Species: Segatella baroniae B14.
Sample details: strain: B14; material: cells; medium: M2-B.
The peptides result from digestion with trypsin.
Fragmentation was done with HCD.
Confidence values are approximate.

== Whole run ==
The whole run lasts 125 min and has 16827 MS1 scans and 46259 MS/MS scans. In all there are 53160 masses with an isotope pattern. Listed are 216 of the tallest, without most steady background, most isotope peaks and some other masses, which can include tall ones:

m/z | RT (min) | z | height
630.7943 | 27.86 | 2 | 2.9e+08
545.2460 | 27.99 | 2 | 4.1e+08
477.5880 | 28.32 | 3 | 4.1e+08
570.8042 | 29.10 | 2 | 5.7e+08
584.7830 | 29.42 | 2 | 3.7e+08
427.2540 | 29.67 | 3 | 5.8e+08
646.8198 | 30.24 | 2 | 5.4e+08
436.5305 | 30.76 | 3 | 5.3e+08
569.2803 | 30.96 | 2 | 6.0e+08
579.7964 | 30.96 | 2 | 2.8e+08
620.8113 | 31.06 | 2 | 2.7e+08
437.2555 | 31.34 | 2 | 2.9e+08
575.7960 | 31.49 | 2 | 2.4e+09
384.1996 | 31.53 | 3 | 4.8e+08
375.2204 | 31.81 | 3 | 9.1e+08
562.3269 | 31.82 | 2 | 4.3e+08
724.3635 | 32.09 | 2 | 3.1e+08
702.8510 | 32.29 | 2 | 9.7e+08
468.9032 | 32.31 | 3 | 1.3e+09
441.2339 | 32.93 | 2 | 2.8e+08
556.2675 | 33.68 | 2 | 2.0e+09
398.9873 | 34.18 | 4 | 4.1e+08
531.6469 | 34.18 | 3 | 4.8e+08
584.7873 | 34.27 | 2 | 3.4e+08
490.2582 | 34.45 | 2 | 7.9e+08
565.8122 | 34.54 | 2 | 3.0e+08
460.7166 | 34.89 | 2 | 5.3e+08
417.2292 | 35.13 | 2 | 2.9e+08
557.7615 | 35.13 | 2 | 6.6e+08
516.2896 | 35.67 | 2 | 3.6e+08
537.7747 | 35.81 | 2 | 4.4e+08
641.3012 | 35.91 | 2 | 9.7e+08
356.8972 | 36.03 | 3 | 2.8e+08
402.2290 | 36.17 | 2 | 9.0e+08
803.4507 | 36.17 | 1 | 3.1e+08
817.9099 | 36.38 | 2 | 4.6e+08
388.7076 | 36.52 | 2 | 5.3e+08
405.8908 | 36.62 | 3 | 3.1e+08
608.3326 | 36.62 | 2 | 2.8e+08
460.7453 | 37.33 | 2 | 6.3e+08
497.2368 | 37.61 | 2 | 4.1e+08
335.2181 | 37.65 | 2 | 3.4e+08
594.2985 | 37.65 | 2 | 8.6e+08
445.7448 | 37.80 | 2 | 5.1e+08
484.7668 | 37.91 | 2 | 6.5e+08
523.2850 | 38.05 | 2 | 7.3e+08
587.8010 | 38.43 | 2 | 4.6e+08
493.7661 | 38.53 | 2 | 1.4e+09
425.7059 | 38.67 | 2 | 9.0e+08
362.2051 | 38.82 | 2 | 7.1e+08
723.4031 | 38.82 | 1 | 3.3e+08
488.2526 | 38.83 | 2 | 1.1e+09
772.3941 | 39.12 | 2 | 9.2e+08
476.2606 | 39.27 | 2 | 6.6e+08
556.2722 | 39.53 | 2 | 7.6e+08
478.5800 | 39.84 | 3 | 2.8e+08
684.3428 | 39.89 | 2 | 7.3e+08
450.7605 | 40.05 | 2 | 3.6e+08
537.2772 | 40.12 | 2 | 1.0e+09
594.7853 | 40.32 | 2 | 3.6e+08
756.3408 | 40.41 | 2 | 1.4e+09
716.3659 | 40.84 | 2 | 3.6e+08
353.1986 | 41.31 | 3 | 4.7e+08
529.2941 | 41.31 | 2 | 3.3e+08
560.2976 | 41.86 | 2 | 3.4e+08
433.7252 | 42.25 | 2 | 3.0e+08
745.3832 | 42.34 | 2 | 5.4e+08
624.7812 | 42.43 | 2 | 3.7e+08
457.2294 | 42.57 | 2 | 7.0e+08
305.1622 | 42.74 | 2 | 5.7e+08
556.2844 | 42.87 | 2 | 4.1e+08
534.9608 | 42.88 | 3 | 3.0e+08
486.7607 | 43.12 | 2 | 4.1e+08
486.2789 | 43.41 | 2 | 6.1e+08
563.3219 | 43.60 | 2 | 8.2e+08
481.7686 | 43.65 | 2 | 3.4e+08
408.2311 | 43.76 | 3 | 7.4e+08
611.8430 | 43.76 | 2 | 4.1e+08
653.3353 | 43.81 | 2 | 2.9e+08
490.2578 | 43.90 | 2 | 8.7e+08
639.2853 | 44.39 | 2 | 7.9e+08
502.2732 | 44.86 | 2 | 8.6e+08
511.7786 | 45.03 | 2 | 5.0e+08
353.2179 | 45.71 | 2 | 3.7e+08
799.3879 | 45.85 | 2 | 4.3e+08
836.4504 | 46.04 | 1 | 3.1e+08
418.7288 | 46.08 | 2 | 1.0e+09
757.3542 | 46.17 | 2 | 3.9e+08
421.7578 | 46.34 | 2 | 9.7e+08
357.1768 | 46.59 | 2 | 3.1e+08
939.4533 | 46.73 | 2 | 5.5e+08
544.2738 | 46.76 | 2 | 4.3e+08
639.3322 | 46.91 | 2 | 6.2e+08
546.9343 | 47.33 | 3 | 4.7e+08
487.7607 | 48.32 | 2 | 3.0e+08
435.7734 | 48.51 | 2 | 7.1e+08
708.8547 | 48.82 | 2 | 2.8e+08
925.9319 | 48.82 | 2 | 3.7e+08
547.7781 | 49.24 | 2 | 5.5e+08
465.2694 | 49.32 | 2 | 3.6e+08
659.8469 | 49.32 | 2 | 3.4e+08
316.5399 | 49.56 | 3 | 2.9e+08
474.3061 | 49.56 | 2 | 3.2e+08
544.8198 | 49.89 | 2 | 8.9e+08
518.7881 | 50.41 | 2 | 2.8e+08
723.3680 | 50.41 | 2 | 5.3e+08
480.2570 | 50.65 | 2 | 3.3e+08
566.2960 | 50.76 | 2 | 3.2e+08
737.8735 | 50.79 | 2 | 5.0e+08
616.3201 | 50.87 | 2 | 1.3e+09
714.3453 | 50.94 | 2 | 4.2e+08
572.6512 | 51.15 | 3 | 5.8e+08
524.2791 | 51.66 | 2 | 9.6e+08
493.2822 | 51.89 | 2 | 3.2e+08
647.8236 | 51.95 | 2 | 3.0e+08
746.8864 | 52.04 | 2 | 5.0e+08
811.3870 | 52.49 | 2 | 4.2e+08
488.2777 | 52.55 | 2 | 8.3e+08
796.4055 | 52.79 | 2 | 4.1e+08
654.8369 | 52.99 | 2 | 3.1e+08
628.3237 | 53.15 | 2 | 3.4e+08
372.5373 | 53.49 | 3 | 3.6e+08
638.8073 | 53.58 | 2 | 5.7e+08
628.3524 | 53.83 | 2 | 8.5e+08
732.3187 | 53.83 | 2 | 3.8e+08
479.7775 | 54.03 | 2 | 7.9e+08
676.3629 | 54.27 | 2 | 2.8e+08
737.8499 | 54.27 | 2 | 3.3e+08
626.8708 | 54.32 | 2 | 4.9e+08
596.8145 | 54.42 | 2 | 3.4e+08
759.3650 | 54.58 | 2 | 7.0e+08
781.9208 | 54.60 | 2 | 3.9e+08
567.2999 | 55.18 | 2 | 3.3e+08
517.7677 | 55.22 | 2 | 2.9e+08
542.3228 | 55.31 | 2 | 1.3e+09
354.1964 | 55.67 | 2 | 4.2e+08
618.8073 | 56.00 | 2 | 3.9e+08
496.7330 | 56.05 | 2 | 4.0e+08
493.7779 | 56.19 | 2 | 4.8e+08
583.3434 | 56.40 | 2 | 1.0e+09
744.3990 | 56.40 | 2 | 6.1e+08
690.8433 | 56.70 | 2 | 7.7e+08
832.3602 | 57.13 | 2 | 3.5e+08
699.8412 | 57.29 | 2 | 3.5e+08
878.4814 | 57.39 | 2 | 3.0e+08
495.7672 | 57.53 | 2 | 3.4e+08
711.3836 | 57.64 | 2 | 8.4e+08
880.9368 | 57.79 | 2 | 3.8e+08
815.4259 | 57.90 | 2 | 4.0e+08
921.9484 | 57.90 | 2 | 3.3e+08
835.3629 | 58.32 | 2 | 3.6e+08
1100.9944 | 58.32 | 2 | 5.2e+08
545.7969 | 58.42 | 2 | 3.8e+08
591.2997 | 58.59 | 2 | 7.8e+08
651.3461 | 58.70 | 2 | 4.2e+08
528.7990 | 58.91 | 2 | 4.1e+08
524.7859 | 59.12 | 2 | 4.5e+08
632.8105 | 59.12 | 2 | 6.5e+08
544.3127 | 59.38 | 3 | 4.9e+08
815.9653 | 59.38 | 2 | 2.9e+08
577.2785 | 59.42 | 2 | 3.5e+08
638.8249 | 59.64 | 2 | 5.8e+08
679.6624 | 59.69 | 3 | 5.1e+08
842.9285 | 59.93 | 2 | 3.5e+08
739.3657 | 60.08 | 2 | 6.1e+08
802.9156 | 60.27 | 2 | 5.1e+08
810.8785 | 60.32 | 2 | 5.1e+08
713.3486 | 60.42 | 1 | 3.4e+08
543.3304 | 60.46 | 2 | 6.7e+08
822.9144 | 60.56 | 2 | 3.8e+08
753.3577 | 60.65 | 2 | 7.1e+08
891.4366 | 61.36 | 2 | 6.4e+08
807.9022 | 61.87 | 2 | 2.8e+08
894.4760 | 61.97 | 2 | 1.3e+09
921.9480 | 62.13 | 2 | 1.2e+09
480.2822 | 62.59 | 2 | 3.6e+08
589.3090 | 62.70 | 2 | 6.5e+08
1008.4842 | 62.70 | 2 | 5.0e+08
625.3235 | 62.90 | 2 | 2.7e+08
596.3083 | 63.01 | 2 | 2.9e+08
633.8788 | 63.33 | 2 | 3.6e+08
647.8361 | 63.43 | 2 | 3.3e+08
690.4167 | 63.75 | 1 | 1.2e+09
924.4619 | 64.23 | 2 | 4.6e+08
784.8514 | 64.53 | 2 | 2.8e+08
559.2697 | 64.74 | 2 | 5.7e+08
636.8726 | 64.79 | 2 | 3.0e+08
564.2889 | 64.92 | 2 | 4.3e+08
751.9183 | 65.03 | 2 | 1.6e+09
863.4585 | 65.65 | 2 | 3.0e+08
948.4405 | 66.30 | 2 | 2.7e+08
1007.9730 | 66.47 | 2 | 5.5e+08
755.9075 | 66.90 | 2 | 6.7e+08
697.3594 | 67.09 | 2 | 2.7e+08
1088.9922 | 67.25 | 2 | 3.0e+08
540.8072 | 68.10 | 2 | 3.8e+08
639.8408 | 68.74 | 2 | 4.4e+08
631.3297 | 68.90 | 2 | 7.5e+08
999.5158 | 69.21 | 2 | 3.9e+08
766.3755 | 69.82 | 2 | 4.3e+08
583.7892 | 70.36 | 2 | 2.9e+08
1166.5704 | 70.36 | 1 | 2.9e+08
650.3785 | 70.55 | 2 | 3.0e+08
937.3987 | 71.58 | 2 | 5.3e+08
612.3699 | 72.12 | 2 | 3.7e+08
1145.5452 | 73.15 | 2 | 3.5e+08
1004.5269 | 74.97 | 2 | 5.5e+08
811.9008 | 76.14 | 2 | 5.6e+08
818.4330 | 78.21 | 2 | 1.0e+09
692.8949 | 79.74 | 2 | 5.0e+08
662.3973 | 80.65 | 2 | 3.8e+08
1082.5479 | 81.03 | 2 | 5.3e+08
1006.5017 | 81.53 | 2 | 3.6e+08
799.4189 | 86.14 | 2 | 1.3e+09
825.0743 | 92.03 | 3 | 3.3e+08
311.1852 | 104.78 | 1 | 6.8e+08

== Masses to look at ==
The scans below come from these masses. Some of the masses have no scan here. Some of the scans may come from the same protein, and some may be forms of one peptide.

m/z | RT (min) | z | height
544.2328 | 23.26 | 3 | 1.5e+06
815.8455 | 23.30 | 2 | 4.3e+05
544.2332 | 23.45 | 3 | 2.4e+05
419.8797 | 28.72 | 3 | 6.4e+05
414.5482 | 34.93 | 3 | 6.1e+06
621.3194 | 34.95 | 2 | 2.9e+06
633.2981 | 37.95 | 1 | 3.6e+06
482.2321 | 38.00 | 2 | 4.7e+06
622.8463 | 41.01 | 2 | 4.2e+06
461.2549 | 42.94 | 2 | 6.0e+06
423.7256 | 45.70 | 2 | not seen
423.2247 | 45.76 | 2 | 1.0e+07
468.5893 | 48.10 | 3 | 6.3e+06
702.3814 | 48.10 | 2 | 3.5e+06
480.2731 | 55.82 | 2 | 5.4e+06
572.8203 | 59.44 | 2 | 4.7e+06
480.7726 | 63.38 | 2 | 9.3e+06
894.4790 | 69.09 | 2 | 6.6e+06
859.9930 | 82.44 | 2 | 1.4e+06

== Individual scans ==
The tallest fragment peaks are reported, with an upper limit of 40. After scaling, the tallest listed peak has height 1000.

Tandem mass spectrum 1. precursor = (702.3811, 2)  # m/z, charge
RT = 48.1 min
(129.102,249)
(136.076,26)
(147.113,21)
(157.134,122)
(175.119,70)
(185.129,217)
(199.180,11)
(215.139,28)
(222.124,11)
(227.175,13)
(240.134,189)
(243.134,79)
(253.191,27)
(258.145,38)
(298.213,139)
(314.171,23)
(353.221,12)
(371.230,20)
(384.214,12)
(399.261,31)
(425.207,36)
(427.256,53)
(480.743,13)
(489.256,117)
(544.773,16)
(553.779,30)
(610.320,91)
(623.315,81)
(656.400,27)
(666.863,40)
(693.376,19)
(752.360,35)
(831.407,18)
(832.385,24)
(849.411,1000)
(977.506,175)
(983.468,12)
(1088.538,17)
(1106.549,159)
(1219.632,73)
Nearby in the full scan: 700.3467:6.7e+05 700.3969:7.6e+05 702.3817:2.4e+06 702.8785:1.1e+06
Peak assignments:
136.08	imm Y
157.13	a2
175.12	y1
185.13	b2
199.18	internal LL-CO
215.14	internal LE-CO
227.18	internal LL
240.13	internal EK-H2O
243.13	internal LE
258.15	internal EK
298.21	b3
353.22	internal LEK-H2O
371.23	internal LEK
399.26	a4
425.21	y7(2+)
427.26	b4
480.74	y8-NH3(2+)
489.26	y8(2+)
544.77	y9-H2O(2+)
553.78	y9(2+)
610.32	y10(2+)
623.32	y5
666.86	y11(2+)
693.38	parent-H2O(2+)
752.36	y6
831.41	y7-H2O
832.39	y7-NH3
849.41	y7
977.51	y8
1088.54	y9-H2O
1106.55	y9
1219.63	y10
Peptide call: ALLEKPEGYVER - near certain
Protein: Polyribonucleotide nucleotidyltransferase (pnp, D8DXI4, Segatella baroniae)

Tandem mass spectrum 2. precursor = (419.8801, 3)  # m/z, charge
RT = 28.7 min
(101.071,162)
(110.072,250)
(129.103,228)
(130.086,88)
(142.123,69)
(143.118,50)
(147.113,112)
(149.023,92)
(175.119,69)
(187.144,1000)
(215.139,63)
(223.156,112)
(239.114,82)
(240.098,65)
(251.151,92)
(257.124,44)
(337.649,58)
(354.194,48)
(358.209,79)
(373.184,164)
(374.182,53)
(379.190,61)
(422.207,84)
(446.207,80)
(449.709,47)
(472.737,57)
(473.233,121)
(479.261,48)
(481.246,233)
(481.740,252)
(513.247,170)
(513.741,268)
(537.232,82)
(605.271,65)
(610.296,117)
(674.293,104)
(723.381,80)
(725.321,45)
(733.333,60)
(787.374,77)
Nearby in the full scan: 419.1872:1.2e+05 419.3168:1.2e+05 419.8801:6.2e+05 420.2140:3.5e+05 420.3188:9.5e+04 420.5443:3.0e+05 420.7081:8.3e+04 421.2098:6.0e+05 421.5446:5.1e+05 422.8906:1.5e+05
Peak assignments:
101.07	imm Q
110.07	imm H
129.10	y1-H2O
130.09	y1-NH3
147.11	y1
187.14	a2
215.14	b2
223.16	internal IH-CO
251.15	internal IH
257.12	internal QQ
337.65	y6(2+)
358.21	y4-CH4SO
422.21	y4
449.71	y8-NH3(2+)
473.23	y5-CH4SO
513.25	y9-H2O(2+)
513.74	y9-NH3(2+)
537.23	y5
610.30	y6-CH4SO
674.29	y6
723.38	y7-CH4SO
787.37	y7
Peptide call: TIQQIHDAGM(+15.99)K - near certain
Protein: Ribulose-phosphate 3-epimerase (rpe, D8DZK5, Segatella baroniae)

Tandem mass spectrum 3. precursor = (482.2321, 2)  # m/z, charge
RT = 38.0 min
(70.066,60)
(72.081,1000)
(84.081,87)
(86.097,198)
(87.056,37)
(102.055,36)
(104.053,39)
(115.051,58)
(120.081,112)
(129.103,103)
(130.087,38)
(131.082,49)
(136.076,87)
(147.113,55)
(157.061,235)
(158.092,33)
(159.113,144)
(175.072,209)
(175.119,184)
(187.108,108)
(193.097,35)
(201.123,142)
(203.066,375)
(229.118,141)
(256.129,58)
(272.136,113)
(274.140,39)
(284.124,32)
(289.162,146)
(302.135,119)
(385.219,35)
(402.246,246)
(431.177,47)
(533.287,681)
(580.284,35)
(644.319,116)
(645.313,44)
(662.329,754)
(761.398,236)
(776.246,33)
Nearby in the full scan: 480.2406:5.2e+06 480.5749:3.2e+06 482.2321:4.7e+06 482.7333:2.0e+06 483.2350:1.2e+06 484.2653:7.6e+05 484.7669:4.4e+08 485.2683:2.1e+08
Peak assignments:
72.08	imm V
86.10	imm L/I
87.06	imm N
102.06	imm E
104.05	imm M
158.09	y1-NH3
175.07	a2
175.12	y1
201.12	internal VE-CO
203.07	b2
229.12	internal VE
272.14	y2-NH3
274.14	a3
284.12	b3-H2O
289.16	y2
302.14	b3
385.22	y3-NH3
402.25	y3
431.18	b4
533.29	y4
644.32	y5-H2O
662.33	y5
761.40	y6
Peptide call: SDVEMINR - near certain
Protein: Ribulose-phosphate 3-epimerase (rpe, D8DZK5, Segatella baroniae)

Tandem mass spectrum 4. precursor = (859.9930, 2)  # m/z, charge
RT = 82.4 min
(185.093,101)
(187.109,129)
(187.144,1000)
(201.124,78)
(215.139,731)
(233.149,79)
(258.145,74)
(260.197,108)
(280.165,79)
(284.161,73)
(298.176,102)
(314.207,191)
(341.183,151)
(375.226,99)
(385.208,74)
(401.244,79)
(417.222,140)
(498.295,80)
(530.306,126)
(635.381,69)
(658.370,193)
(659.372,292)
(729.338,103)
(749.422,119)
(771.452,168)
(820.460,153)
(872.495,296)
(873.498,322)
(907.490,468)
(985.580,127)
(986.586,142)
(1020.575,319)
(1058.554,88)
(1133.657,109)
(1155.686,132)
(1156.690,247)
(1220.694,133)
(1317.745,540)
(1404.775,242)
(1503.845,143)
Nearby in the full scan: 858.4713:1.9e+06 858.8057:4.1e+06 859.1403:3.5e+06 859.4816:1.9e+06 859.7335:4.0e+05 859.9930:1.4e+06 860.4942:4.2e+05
Peak assignments:
185.09	internal SP
187.11	internal VS
187.14	a2
201.12	internal SL
215.14	b2
260.20	y2
280.17	internal PSL-H2O
284.16	internal VSP
298.18	internal PSL
314.21	b3
375.23	y3
385.21	internal SPSL
401.24	b4
498.30	b5
635.38	y5
659.37	y12(2+)
749.42	y6
820.46	y7
907.49	y8
1020.58	y9
1133.66	y10
1220.69	y11
1317.75	y12
1404.78	y13
1503.85	y14
Peptide call: TIVSPSLLSANFIDLK as its M+1 isotope - near certain
Protein: Ribulose-phosphate 3-epimerase (rpe, D8DZK5, Segatella baroniae)

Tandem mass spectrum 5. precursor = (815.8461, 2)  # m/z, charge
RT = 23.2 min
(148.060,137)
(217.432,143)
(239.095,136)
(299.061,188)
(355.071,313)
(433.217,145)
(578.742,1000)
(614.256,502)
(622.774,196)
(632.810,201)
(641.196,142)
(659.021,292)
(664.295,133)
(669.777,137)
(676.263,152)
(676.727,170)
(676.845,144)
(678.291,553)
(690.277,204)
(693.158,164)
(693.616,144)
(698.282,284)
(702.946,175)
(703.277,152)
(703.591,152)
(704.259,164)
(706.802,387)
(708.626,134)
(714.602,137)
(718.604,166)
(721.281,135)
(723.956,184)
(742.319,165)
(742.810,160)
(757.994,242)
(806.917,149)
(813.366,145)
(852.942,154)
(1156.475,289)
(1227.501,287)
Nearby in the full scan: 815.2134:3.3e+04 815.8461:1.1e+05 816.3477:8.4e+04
Peak assignments:
148.06	y1
433.22	b3
578.74	b9(2+)
614.26	b10(2+)
669.78	b11-NH3(2+)
678.29	b11(2+)
698.28	b12-NH3(2+)
706.80	b12(2+)
742.32	b13(2+)
813.37	b6
1156.48	b9
1227.50	b10
Peptide call: RFEHQDNNDAQGAE - near certain
Protein: Polyribonucleotide nucleotidyltransferase (pnp, D8DXI4, Segatella baroniae)

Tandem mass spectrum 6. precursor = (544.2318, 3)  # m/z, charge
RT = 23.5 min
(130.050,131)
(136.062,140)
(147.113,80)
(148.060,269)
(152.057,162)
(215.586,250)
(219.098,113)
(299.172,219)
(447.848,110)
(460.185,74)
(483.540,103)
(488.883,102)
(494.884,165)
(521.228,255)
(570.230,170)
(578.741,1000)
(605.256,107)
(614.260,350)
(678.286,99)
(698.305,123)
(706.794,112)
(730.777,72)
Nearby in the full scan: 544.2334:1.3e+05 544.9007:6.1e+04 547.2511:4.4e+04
The same neutral mass as scan 5, in a different charge state and at about the same time. The peaks in common include that scan's b9(2+), b10(2+), b11(2+), b12(2+) and y1.
Peak assignments:
130.05	y1-H2O
148.06	y1
219.10	y2
521.23	b8(2+)
570.23	b9-NH3(2+)
578.74	b9(2+)
605.26	b10-H2O(2+)
614.26	b10(2+)
678.29	b11(2+)
706.79	b12(2+)
Peptide call: RFEHQDNNDAQGAE - very likely
Protein: Polyribonucleotide nucleotidyltransferase (pnp, D8DXI4, Segatella baroniae)

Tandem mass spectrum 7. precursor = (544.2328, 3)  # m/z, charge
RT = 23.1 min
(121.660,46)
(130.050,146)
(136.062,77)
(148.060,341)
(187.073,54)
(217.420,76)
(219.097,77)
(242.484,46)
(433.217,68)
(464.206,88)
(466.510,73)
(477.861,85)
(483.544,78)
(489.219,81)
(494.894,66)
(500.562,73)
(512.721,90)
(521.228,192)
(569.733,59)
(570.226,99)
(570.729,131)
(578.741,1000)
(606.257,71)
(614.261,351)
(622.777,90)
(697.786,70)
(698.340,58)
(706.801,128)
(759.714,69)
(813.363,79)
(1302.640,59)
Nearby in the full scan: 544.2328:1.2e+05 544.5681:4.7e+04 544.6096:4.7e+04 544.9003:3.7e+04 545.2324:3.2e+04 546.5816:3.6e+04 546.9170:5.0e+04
The same neutral mass as scan 5, at another charge and at about the same time. Recurring here: that scan's b3, b6, b9(2+), b10(2+), b12(2+) and y1.
Peak assignments:
130.05	y1-H2O
148.06	y1
187.07	internal DA
219.10	y2
433.22	b3
464.21	b7(2+)
521.23	b8(2+)
569.73	b9-H2O(2+)
570.23	b9-NH3(2+)
570.73	b9-NH3(2+) iso1
578.74	b9(2+)
614.26	b10(2+)
698.34	b5
706.80	b12(2+)
813.36	b6
Peptide call: RFEHQDNNDAQGAE - near certain
Protein: Polyribonucleotide nucleotidyltransferase (pnp, D8DXI4, Segatella baroniae)

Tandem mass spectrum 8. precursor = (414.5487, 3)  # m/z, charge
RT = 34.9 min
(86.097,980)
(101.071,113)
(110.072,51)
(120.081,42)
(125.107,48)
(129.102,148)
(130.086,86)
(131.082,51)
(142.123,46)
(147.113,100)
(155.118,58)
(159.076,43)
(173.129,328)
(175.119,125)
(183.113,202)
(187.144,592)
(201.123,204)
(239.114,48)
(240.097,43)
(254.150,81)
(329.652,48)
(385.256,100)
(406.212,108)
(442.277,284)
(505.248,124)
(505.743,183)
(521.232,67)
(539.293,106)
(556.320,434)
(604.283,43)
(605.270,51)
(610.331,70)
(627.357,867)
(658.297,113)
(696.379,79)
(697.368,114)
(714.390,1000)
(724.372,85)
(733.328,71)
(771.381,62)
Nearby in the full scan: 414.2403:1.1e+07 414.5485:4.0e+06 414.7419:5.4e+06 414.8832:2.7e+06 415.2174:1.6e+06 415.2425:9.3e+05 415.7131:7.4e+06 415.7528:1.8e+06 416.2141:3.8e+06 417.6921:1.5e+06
Relative to scan 2, the neutral mass is about 15.99 Da lighter. Recurring here: scan 2's y1. Moved by the same mass, divided by the ion's charge: scan 2's y4 to 406.21, y6 to 658.30, y6(2+) to 329.65, y7 to 771.38.
Peak assignments:
86.10	imm L/I
101.07	imm Q
110.07	imm H
129.10	y1-H2O
130.09	y1-NH3
147.11	y1
187.14	a2
329.65	y6(2+)
406.21	y4
505.25	y9-H2O(2+)
505.74	y9-NH3(2+)
658.30	y6
771.38	y7
Peptide call: TIQQIHDAGMK - near certain
Protein: Ribulose-phosphate 3-epimerase (rpe, D8DZK5, Segatella baroniae)
Looks chimeric with: LSANGPIR [z=2] - y1 175.12, b2 201.12, y3 385.26, y4 442.28, y5 556.32, y6 627.36, y7 714.39

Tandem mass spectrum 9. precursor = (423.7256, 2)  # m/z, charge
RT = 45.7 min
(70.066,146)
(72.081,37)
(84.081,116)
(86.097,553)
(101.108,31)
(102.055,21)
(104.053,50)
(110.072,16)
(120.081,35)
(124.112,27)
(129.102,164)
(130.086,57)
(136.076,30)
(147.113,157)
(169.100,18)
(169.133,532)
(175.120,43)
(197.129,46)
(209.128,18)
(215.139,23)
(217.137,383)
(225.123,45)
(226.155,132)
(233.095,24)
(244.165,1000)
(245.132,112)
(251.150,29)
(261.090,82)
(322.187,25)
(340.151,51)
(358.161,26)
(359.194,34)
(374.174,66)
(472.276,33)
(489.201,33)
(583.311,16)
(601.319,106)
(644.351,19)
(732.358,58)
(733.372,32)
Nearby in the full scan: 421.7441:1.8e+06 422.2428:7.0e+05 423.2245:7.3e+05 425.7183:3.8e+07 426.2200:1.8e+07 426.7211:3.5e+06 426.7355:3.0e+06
Peak assignments:
70.07	imm P
84.08	imm K-NH3
86.10	imm L/I
101.11	imm K
102.06	imm E
104.05	imm M
129.10	y1-H2O
130.09	y1-NH3
147.11	y1
217.14	a2
226.16	y2-H2O
233.10	internal ME-CO
244.17	y2
245.13	b2
261.09	internal ME
340.15	internal EID-H2O
358.16	internal EID
359.19	y3
374.17	b3
472.28	y4
489.20	internal MEID
583.31	y5-H2O
601.32	y5
732.36	y6
Peptide call: LMEIDPK as its M+1 isotope - near certain
Protein: Polyribonucleotide nucleotidyltransferase (pnp, D8DXI4, Segatella baroniae)

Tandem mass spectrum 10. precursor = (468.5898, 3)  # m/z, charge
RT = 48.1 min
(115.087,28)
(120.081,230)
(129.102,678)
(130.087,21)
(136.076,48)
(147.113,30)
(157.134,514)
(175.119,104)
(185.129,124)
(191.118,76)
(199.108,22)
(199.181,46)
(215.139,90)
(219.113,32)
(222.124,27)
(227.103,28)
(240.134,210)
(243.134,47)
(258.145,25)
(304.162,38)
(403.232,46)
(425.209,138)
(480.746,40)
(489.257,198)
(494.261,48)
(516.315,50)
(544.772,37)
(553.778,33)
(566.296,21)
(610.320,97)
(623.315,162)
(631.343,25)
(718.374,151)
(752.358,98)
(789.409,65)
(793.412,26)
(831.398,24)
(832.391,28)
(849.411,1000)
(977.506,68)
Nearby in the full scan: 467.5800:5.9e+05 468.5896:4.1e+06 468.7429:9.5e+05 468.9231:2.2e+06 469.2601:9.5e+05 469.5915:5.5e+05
Same neutral mass as scan 1, at another charge and at about the same time. The peaks in common include that scan's y5, y6, y7, y7(2+), y8, y8(2+), y9(2+) and y10(2+).
Peak assignments:
136.08	imm Y
157.13	a2
175.12	y1
185.13	b2
199.11	internal PE-CO
215.14	internal LE-CO
227.10	internal PE
240.13	internal EK-H2O
243.13	internal LE
258.15	internal EK
304.16	y2
403.23	y3
425.21	y7(2+)
480.75	y8-NH3(2+)
489.26	y8(2+)
544.77	y9-H2O(2+)
553.78	y9(2+)
566.30	y4
610.32	y10(2+)
623.32	y5
752.36	y6
831.40	y7-H2O
832.39	y7-NH3
849.41	y7
977.51	y8
Peptide call: ALLEKPEGYVER - near certain
Protein: Polyribonucleotide nucleotidyltransferase (pnp, D8DXI4, Segatella baroniae)
Looks chimeric with: FASDVLER [z=2] - b2 219.11, y4 516.32, y5 631.34, y6 718.37, y7 789.41

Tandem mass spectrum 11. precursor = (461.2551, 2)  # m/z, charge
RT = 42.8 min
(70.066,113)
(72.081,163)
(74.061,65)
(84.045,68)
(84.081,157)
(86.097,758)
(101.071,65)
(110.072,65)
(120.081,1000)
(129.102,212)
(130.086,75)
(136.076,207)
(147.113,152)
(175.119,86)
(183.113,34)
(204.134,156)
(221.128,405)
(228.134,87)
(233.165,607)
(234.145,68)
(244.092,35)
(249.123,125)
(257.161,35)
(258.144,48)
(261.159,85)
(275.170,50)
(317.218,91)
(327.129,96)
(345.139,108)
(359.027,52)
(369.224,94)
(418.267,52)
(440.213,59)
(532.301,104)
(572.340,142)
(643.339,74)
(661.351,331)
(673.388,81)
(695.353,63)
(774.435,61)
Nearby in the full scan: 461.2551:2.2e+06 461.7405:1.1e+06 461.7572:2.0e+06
Peak assignments:
74.06	imm T
84.05	imm E-H2O
84.08	imm K-NH3
86.10	imm L/I
120.08	imm F
129.10	y1-H2O
130.09	y1-NH3
147.11	y1
204.13	y2
233.17	a2
244.09	internal EN
258.14	y5-NH3(2+)
261.16	b2
317.22	y3
327.13	internal ENT-H2O
345.14	internal ENT
418.27	y4
643.34	y6-H2O
661.35	y6
774.44	y7
Peptide call: FIENTIGK - near certain
Protein: Ribulose-phosphate 3-epimerase (rpe, D8DZK5, Segatella baroniae)

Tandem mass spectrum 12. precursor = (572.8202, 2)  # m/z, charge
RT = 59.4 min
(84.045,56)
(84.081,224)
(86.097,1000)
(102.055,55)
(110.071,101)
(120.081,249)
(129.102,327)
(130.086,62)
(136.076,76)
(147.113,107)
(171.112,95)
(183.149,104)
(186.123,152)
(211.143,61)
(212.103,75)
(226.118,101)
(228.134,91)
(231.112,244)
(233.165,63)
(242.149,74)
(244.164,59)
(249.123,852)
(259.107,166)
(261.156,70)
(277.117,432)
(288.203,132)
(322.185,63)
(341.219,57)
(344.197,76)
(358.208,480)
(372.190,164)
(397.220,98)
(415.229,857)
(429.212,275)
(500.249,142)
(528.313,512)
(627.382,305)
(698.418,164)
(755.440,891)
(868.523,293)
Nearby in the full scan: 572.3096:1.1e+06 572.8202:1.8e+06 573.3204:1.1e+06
Peak assignments:
84.05	imm E-H2O
84.08	imm K-NH3
86.10	imm L/I
102.06	a1
120.08	imm F
129.10	y1-H2O
130.09	y1-NH3
147.11	y1
171.11	internal IG
186.12	y2-H2O
212.10	internal GPG
228.13	internal GAV
242.15	internal IGA
249.12	a2
259.11	b2-H2O
261.16	y3
277.12	b2
341.22	internal IGAV
358.21	y4
372.19	b3-H2O
415.23	y5
429.21	b4-H2O
500.25	b5-H2O
528.31	y6
627.38	y7
698.42	y8
755.44	y9
868.52	y10
Peptide call: EFIGAVIGPGGK - near certain
Protein: Polyribonucleotide nucleotidyltransferase (pnp, D8DXI4, Segatella baroniae)

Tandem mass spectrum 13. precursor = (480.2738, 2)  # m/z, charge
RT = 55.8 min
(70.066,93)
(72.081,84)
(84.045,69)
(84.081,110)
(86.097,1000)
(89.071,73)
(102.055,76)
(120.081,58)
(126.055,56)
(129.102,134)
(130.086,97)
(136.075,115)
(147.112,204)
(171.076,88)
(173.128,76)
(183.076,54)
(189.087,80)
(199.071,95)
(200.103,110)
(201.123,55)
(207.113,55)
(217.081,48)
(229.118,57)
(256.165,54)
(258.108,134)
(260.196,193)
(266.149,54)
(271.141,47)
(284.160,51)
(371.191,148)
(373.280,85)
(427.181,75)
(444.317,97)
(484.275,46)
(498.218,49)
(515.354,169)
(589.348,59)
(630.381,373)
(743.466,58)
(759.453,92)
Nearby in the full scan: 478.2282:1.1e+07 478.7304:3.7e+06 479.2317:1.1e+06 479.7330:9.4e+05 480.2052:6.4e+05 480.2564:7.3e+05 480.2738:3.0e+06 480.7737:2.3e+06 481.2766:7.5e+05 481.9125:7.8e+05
Peak assignments:
84.05	imm E-H2O
84.08	imm K-NH3
86.10	imm L/I
102.06	a1
129.10	y1-H2O
130.09	y1-NH3
147.11	y1
173.13	internal SI-CO
189.09	a2
199.07	b2-H2O
201.12	internal SI
217.08	b2
229.12	internal ID
256.17	internal AAL
258.11	internal DAA
260.20	y2
371.19	internal IDAA
373.28	y3
427.18	b4-H2O
444.32	y4
498.22	b5-H2O
515.35	y5
630.38	y6
743.47	y7
Peptide call: ESIDAALLK - near certain
Protein: Polyribonucleotide nucleotidyltransferase (pnp, D8DXI4, Segatella baroniae)

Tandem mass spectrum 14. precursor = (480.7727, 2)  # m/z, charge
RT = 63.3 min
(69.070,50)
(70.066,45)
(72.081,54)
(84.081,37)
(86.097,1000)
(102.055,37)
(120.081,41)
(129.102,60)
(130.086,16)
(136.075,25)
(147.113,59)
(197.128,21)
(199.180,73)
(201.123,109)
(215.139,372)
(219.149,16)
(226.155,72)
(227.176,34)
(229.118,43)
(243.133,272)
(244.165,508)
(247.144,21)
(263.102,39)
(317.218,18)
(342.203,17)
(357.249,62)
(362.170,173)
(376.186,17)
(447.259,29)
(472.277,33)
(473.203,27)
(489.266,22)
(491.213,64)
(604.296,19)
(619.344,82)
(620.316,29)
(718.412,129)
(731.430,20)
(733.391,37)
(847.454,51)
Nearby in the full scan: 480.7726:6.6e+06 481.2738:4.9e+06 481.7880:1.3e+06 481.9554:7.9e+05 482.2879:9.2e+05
Peak assignments:
70.07	imm P
72.08	imm V
84.08	imm K-NH3
86.10	imm L/I
102.06	imm E
120.08	imm F
129.10	y1-H2O
130.09	y1-NH3
147.11	y1
201.12	internal EV-CO
215.14	a2
219.15	internal VF-CO
226.16	y2-H2O
229.12	internal EV
243.13	b2
244.17	y2
247.14	internal VF
263.10	internal FD
342.20	b3
357.25	y3
362.17	internal VFD
376.19	internal EVF
472.28	y4
489.27	b4
491.21	internal EVFD
604.30	b5
619.34	y5
718.41	y6
847.45	y7
Peptide call: IEVFDIPK - near certain
Protein: Polyribonucleotide nucleotidyltransferase (pnp, D8DXI4, Segatella baroniae)

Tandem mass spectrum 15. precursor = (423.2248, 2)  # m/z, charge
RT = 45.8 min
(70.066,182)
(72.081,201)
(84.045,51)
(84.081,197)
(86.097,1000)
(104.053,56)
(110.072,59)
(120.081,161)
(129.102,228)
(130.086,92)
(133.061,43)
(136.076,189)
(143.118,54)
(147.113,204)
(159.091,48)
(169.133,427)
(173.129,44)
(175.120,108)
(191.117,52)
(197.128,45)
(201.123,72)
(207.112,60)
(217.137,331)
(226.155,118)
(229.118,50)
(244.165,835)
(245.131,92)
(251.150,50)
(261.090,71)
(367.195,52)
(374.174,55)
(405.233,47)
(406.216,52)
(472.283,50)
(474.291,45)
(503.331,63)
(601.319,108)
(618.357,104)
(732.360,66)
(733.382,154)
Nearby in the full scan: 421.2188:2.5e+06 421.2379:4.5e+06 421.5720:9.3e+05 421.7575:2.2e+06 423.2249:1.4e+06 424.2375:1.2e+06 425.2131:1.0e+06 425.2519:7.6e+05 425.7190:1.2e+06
Peak assignments:
70.07	imm P
84.05	imm E-H2O
84.08	imm K-NH3
86.10	imm L/I
104.05	imm M
129.10	y1-H2O
130.09	y1-NH3
147.11	y1
201.12	internal ID-CO
217.14	a2
226.16	y2-H2O
229.12	internal ID
244.17	y2
245.13	b2
261.09	internal ME
374.17	b3
601.32	y5
732.36	y6
Peptide call: LMEIDPK - near certain
Protein: Polyribonucleotide nucleotidyltransferase (pnp, D8DXI4, Segatella baroniae)

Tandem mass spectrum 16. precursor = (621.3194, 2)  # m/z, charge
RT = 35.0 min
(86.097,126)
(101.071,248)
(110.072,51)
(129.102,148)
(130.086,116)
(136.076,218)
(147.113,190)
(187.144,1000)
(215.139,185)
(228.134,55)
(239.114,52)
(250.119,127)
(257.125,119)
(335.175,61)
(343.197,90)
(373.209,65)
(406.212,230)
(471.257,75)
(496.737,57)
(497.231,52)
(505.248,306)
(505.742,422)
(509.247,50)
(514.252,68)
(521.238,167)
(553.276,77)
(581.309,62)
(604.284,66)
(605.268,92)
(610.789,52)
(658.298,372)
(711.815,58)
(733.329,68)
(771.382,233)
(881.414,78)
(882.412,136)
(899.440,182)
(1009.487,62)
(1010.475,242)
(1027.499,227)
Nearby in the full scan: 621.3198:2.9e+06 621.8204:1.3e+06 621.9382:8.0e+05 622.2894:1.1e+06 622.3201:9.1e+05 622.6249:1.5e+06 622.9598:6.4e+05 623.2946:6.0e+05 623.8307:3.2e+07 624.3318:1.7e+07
Same neutral mass as scan 8, in a different charge state and at about the same time. Shared peaks include that scan's y1, y4, y6 and y7.
Peak assignments:
86.10	imm L/I
101.07	imm Q
110.07	imm H
129.10	y1-H2O
130.09	y1-NH3
147.11	y1
187.14	a2
215.14	b2
257.13	internal QQ
335.18	y3
343.20	b3
406.21	y4
471.26	b4
505.25	y9-H2O(2+)
505.74	y9-NH3(2+)
514.25	y9(2+)
521.24	y5
658.30	y6
771.38	y7
882.41	y8-NH3
899.44	y8
1009.49	y9-H2O
1010.48	y9-NH3
1027.50	y9
Peptide call: TIQQIHDAGMK - near certain
Protein: Ribulose-phosphate 3-epimerase (rpe, D8DZK5, Segatella baroniae)

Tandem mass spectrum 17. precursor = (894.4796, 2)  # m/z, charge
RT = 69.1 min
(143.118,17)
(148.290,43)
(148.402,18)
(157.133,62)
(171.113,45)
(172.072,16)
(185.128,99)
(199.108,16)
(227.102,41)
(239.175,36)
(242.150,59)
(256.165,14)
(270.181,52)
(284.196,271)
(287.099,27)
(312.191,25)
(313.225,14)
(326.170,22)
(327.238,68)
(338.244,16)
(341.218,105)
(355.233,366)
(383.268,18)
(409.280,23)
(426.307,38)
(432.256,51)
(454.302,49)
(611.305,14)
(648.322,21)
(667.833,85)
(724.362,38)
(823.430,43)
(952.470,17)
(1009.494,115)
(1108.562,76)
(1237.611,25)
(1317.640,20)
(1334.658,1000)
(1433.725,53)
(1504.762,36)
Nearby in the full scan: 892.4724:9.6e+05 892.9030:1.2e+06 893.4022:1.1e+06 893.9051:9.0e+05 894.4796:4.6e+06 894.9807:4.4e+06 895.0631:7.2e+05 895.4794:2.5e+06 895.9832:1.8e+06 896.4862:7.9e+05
Peak assignments:
143.12	internal VA-CO
157.13	a2
171.11	internal VA
185.13	b2
199.11	internal PE-CO
227.10	internal PE
270.18	internal VAV
284.20	b3
326.17	internal VPE
327.24	a4
355.23	b4
383.27	internal IVAV
426.31	a5
432.26	y4
454.30	b5
611.31	internal PEVGEV
667.83	y12(2+)
724.36	y6
823.43	y7
952.47	y8
1009.49	y9
1108.56	y10
1237.61	y11
1317.64	y12-NH3
1334.66	y12
1433.73	y13
1504.76	y14
Peptide call: AIVAVPEVGEVYEGTVR - near certain
Protein: Polyribonucleotide nucleotidyltransferase (pnp, D8DXI4, Segatella baroniae)

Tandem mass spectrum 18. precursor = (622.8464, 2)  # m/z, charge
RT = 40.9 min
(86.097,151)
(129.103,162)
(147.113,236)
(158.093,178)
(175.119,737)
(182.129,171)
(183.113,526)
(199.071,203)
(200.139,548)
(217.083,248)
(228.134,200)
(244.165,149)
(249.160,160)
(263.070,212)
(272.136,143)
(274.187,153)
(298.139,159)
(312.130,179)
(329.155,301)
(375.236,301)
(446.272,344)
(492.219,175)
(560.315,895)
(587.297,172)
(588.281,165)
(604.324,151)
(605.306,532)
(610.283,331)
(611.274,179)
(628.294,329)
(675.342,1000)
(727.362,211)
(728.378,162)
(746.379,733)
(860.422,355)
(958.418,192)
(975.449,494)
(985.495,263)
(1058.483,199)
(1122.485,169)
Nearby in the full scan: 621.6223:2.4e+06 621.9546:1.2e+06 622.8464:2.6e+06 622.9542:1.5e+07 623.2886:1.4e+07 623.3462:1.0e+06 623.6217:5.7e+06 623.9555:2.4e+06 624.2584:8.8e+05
Peak assignments: none made
Peptide call: no reliable match

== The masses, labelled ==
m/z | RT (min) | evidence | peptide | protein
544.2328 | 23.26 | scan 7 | RFEHQDNNDAQGAE | pnp
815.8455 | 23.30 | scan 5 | RFEHQDNNDAQGAE | pnp
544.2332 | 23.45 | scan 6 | RFEHQDNNDAQGAE | pnp
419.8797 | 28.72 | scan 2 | TIQQIHDAGM(+15.99)K | rpe
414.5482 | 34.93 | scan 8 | TIQQIHDAGMK | rpe
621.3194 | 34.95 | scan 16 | TIQQIHDAGMK | rpe
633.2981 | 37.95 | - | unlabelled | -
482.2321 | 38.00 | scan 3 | SDVEMINR | rpe
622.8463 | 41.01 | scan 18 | unlabelled | -
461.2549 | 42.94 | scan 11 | FIENTIGK | rpe
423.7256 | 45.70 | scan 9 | LMEIDPK as its M+1 isotope | pnp
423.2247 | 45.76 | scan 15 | LMEIDPK | pnp
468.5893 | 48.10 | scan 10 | ALLEKPEGYVER | pnp
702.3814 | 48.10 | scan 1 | ALLEKPEGYVER | pnp
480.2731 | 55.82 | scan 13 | ESIDAALLK | pnp
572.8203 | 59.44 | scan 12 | EFIGAVIGPGGK | pnp
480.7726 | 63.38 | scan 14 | IEVFDIPK | pnp
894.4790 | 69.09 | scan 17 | AIVAVPEVGEVYEGTVR | pnp
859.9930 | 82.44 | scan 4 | TIVSPSLLSANFIDLK as its M+1 isotope | rpe

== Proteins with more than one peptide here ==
- Scans 1, 5, 6, 7, 9, 10, 12, 13, 14, 15 and 17: 7 peptides of Polyribonucleotide nucleotidyltransferase (pnp, D8DXI4, Segatella baroniae). These scans cover residues 555-574, 606-614, 617-633, 680-686, 696-707 and 726-739 of its 739 residues.
- Scans 2, 3, 4, 8, 11 and 16: 4 peptides of Ribulose-phosphate 3-epimerase (rpe, D8DZK5, Segatella baroniae). These scans cover residues 3-26, 100-110 and 148-155 of its 216 residues.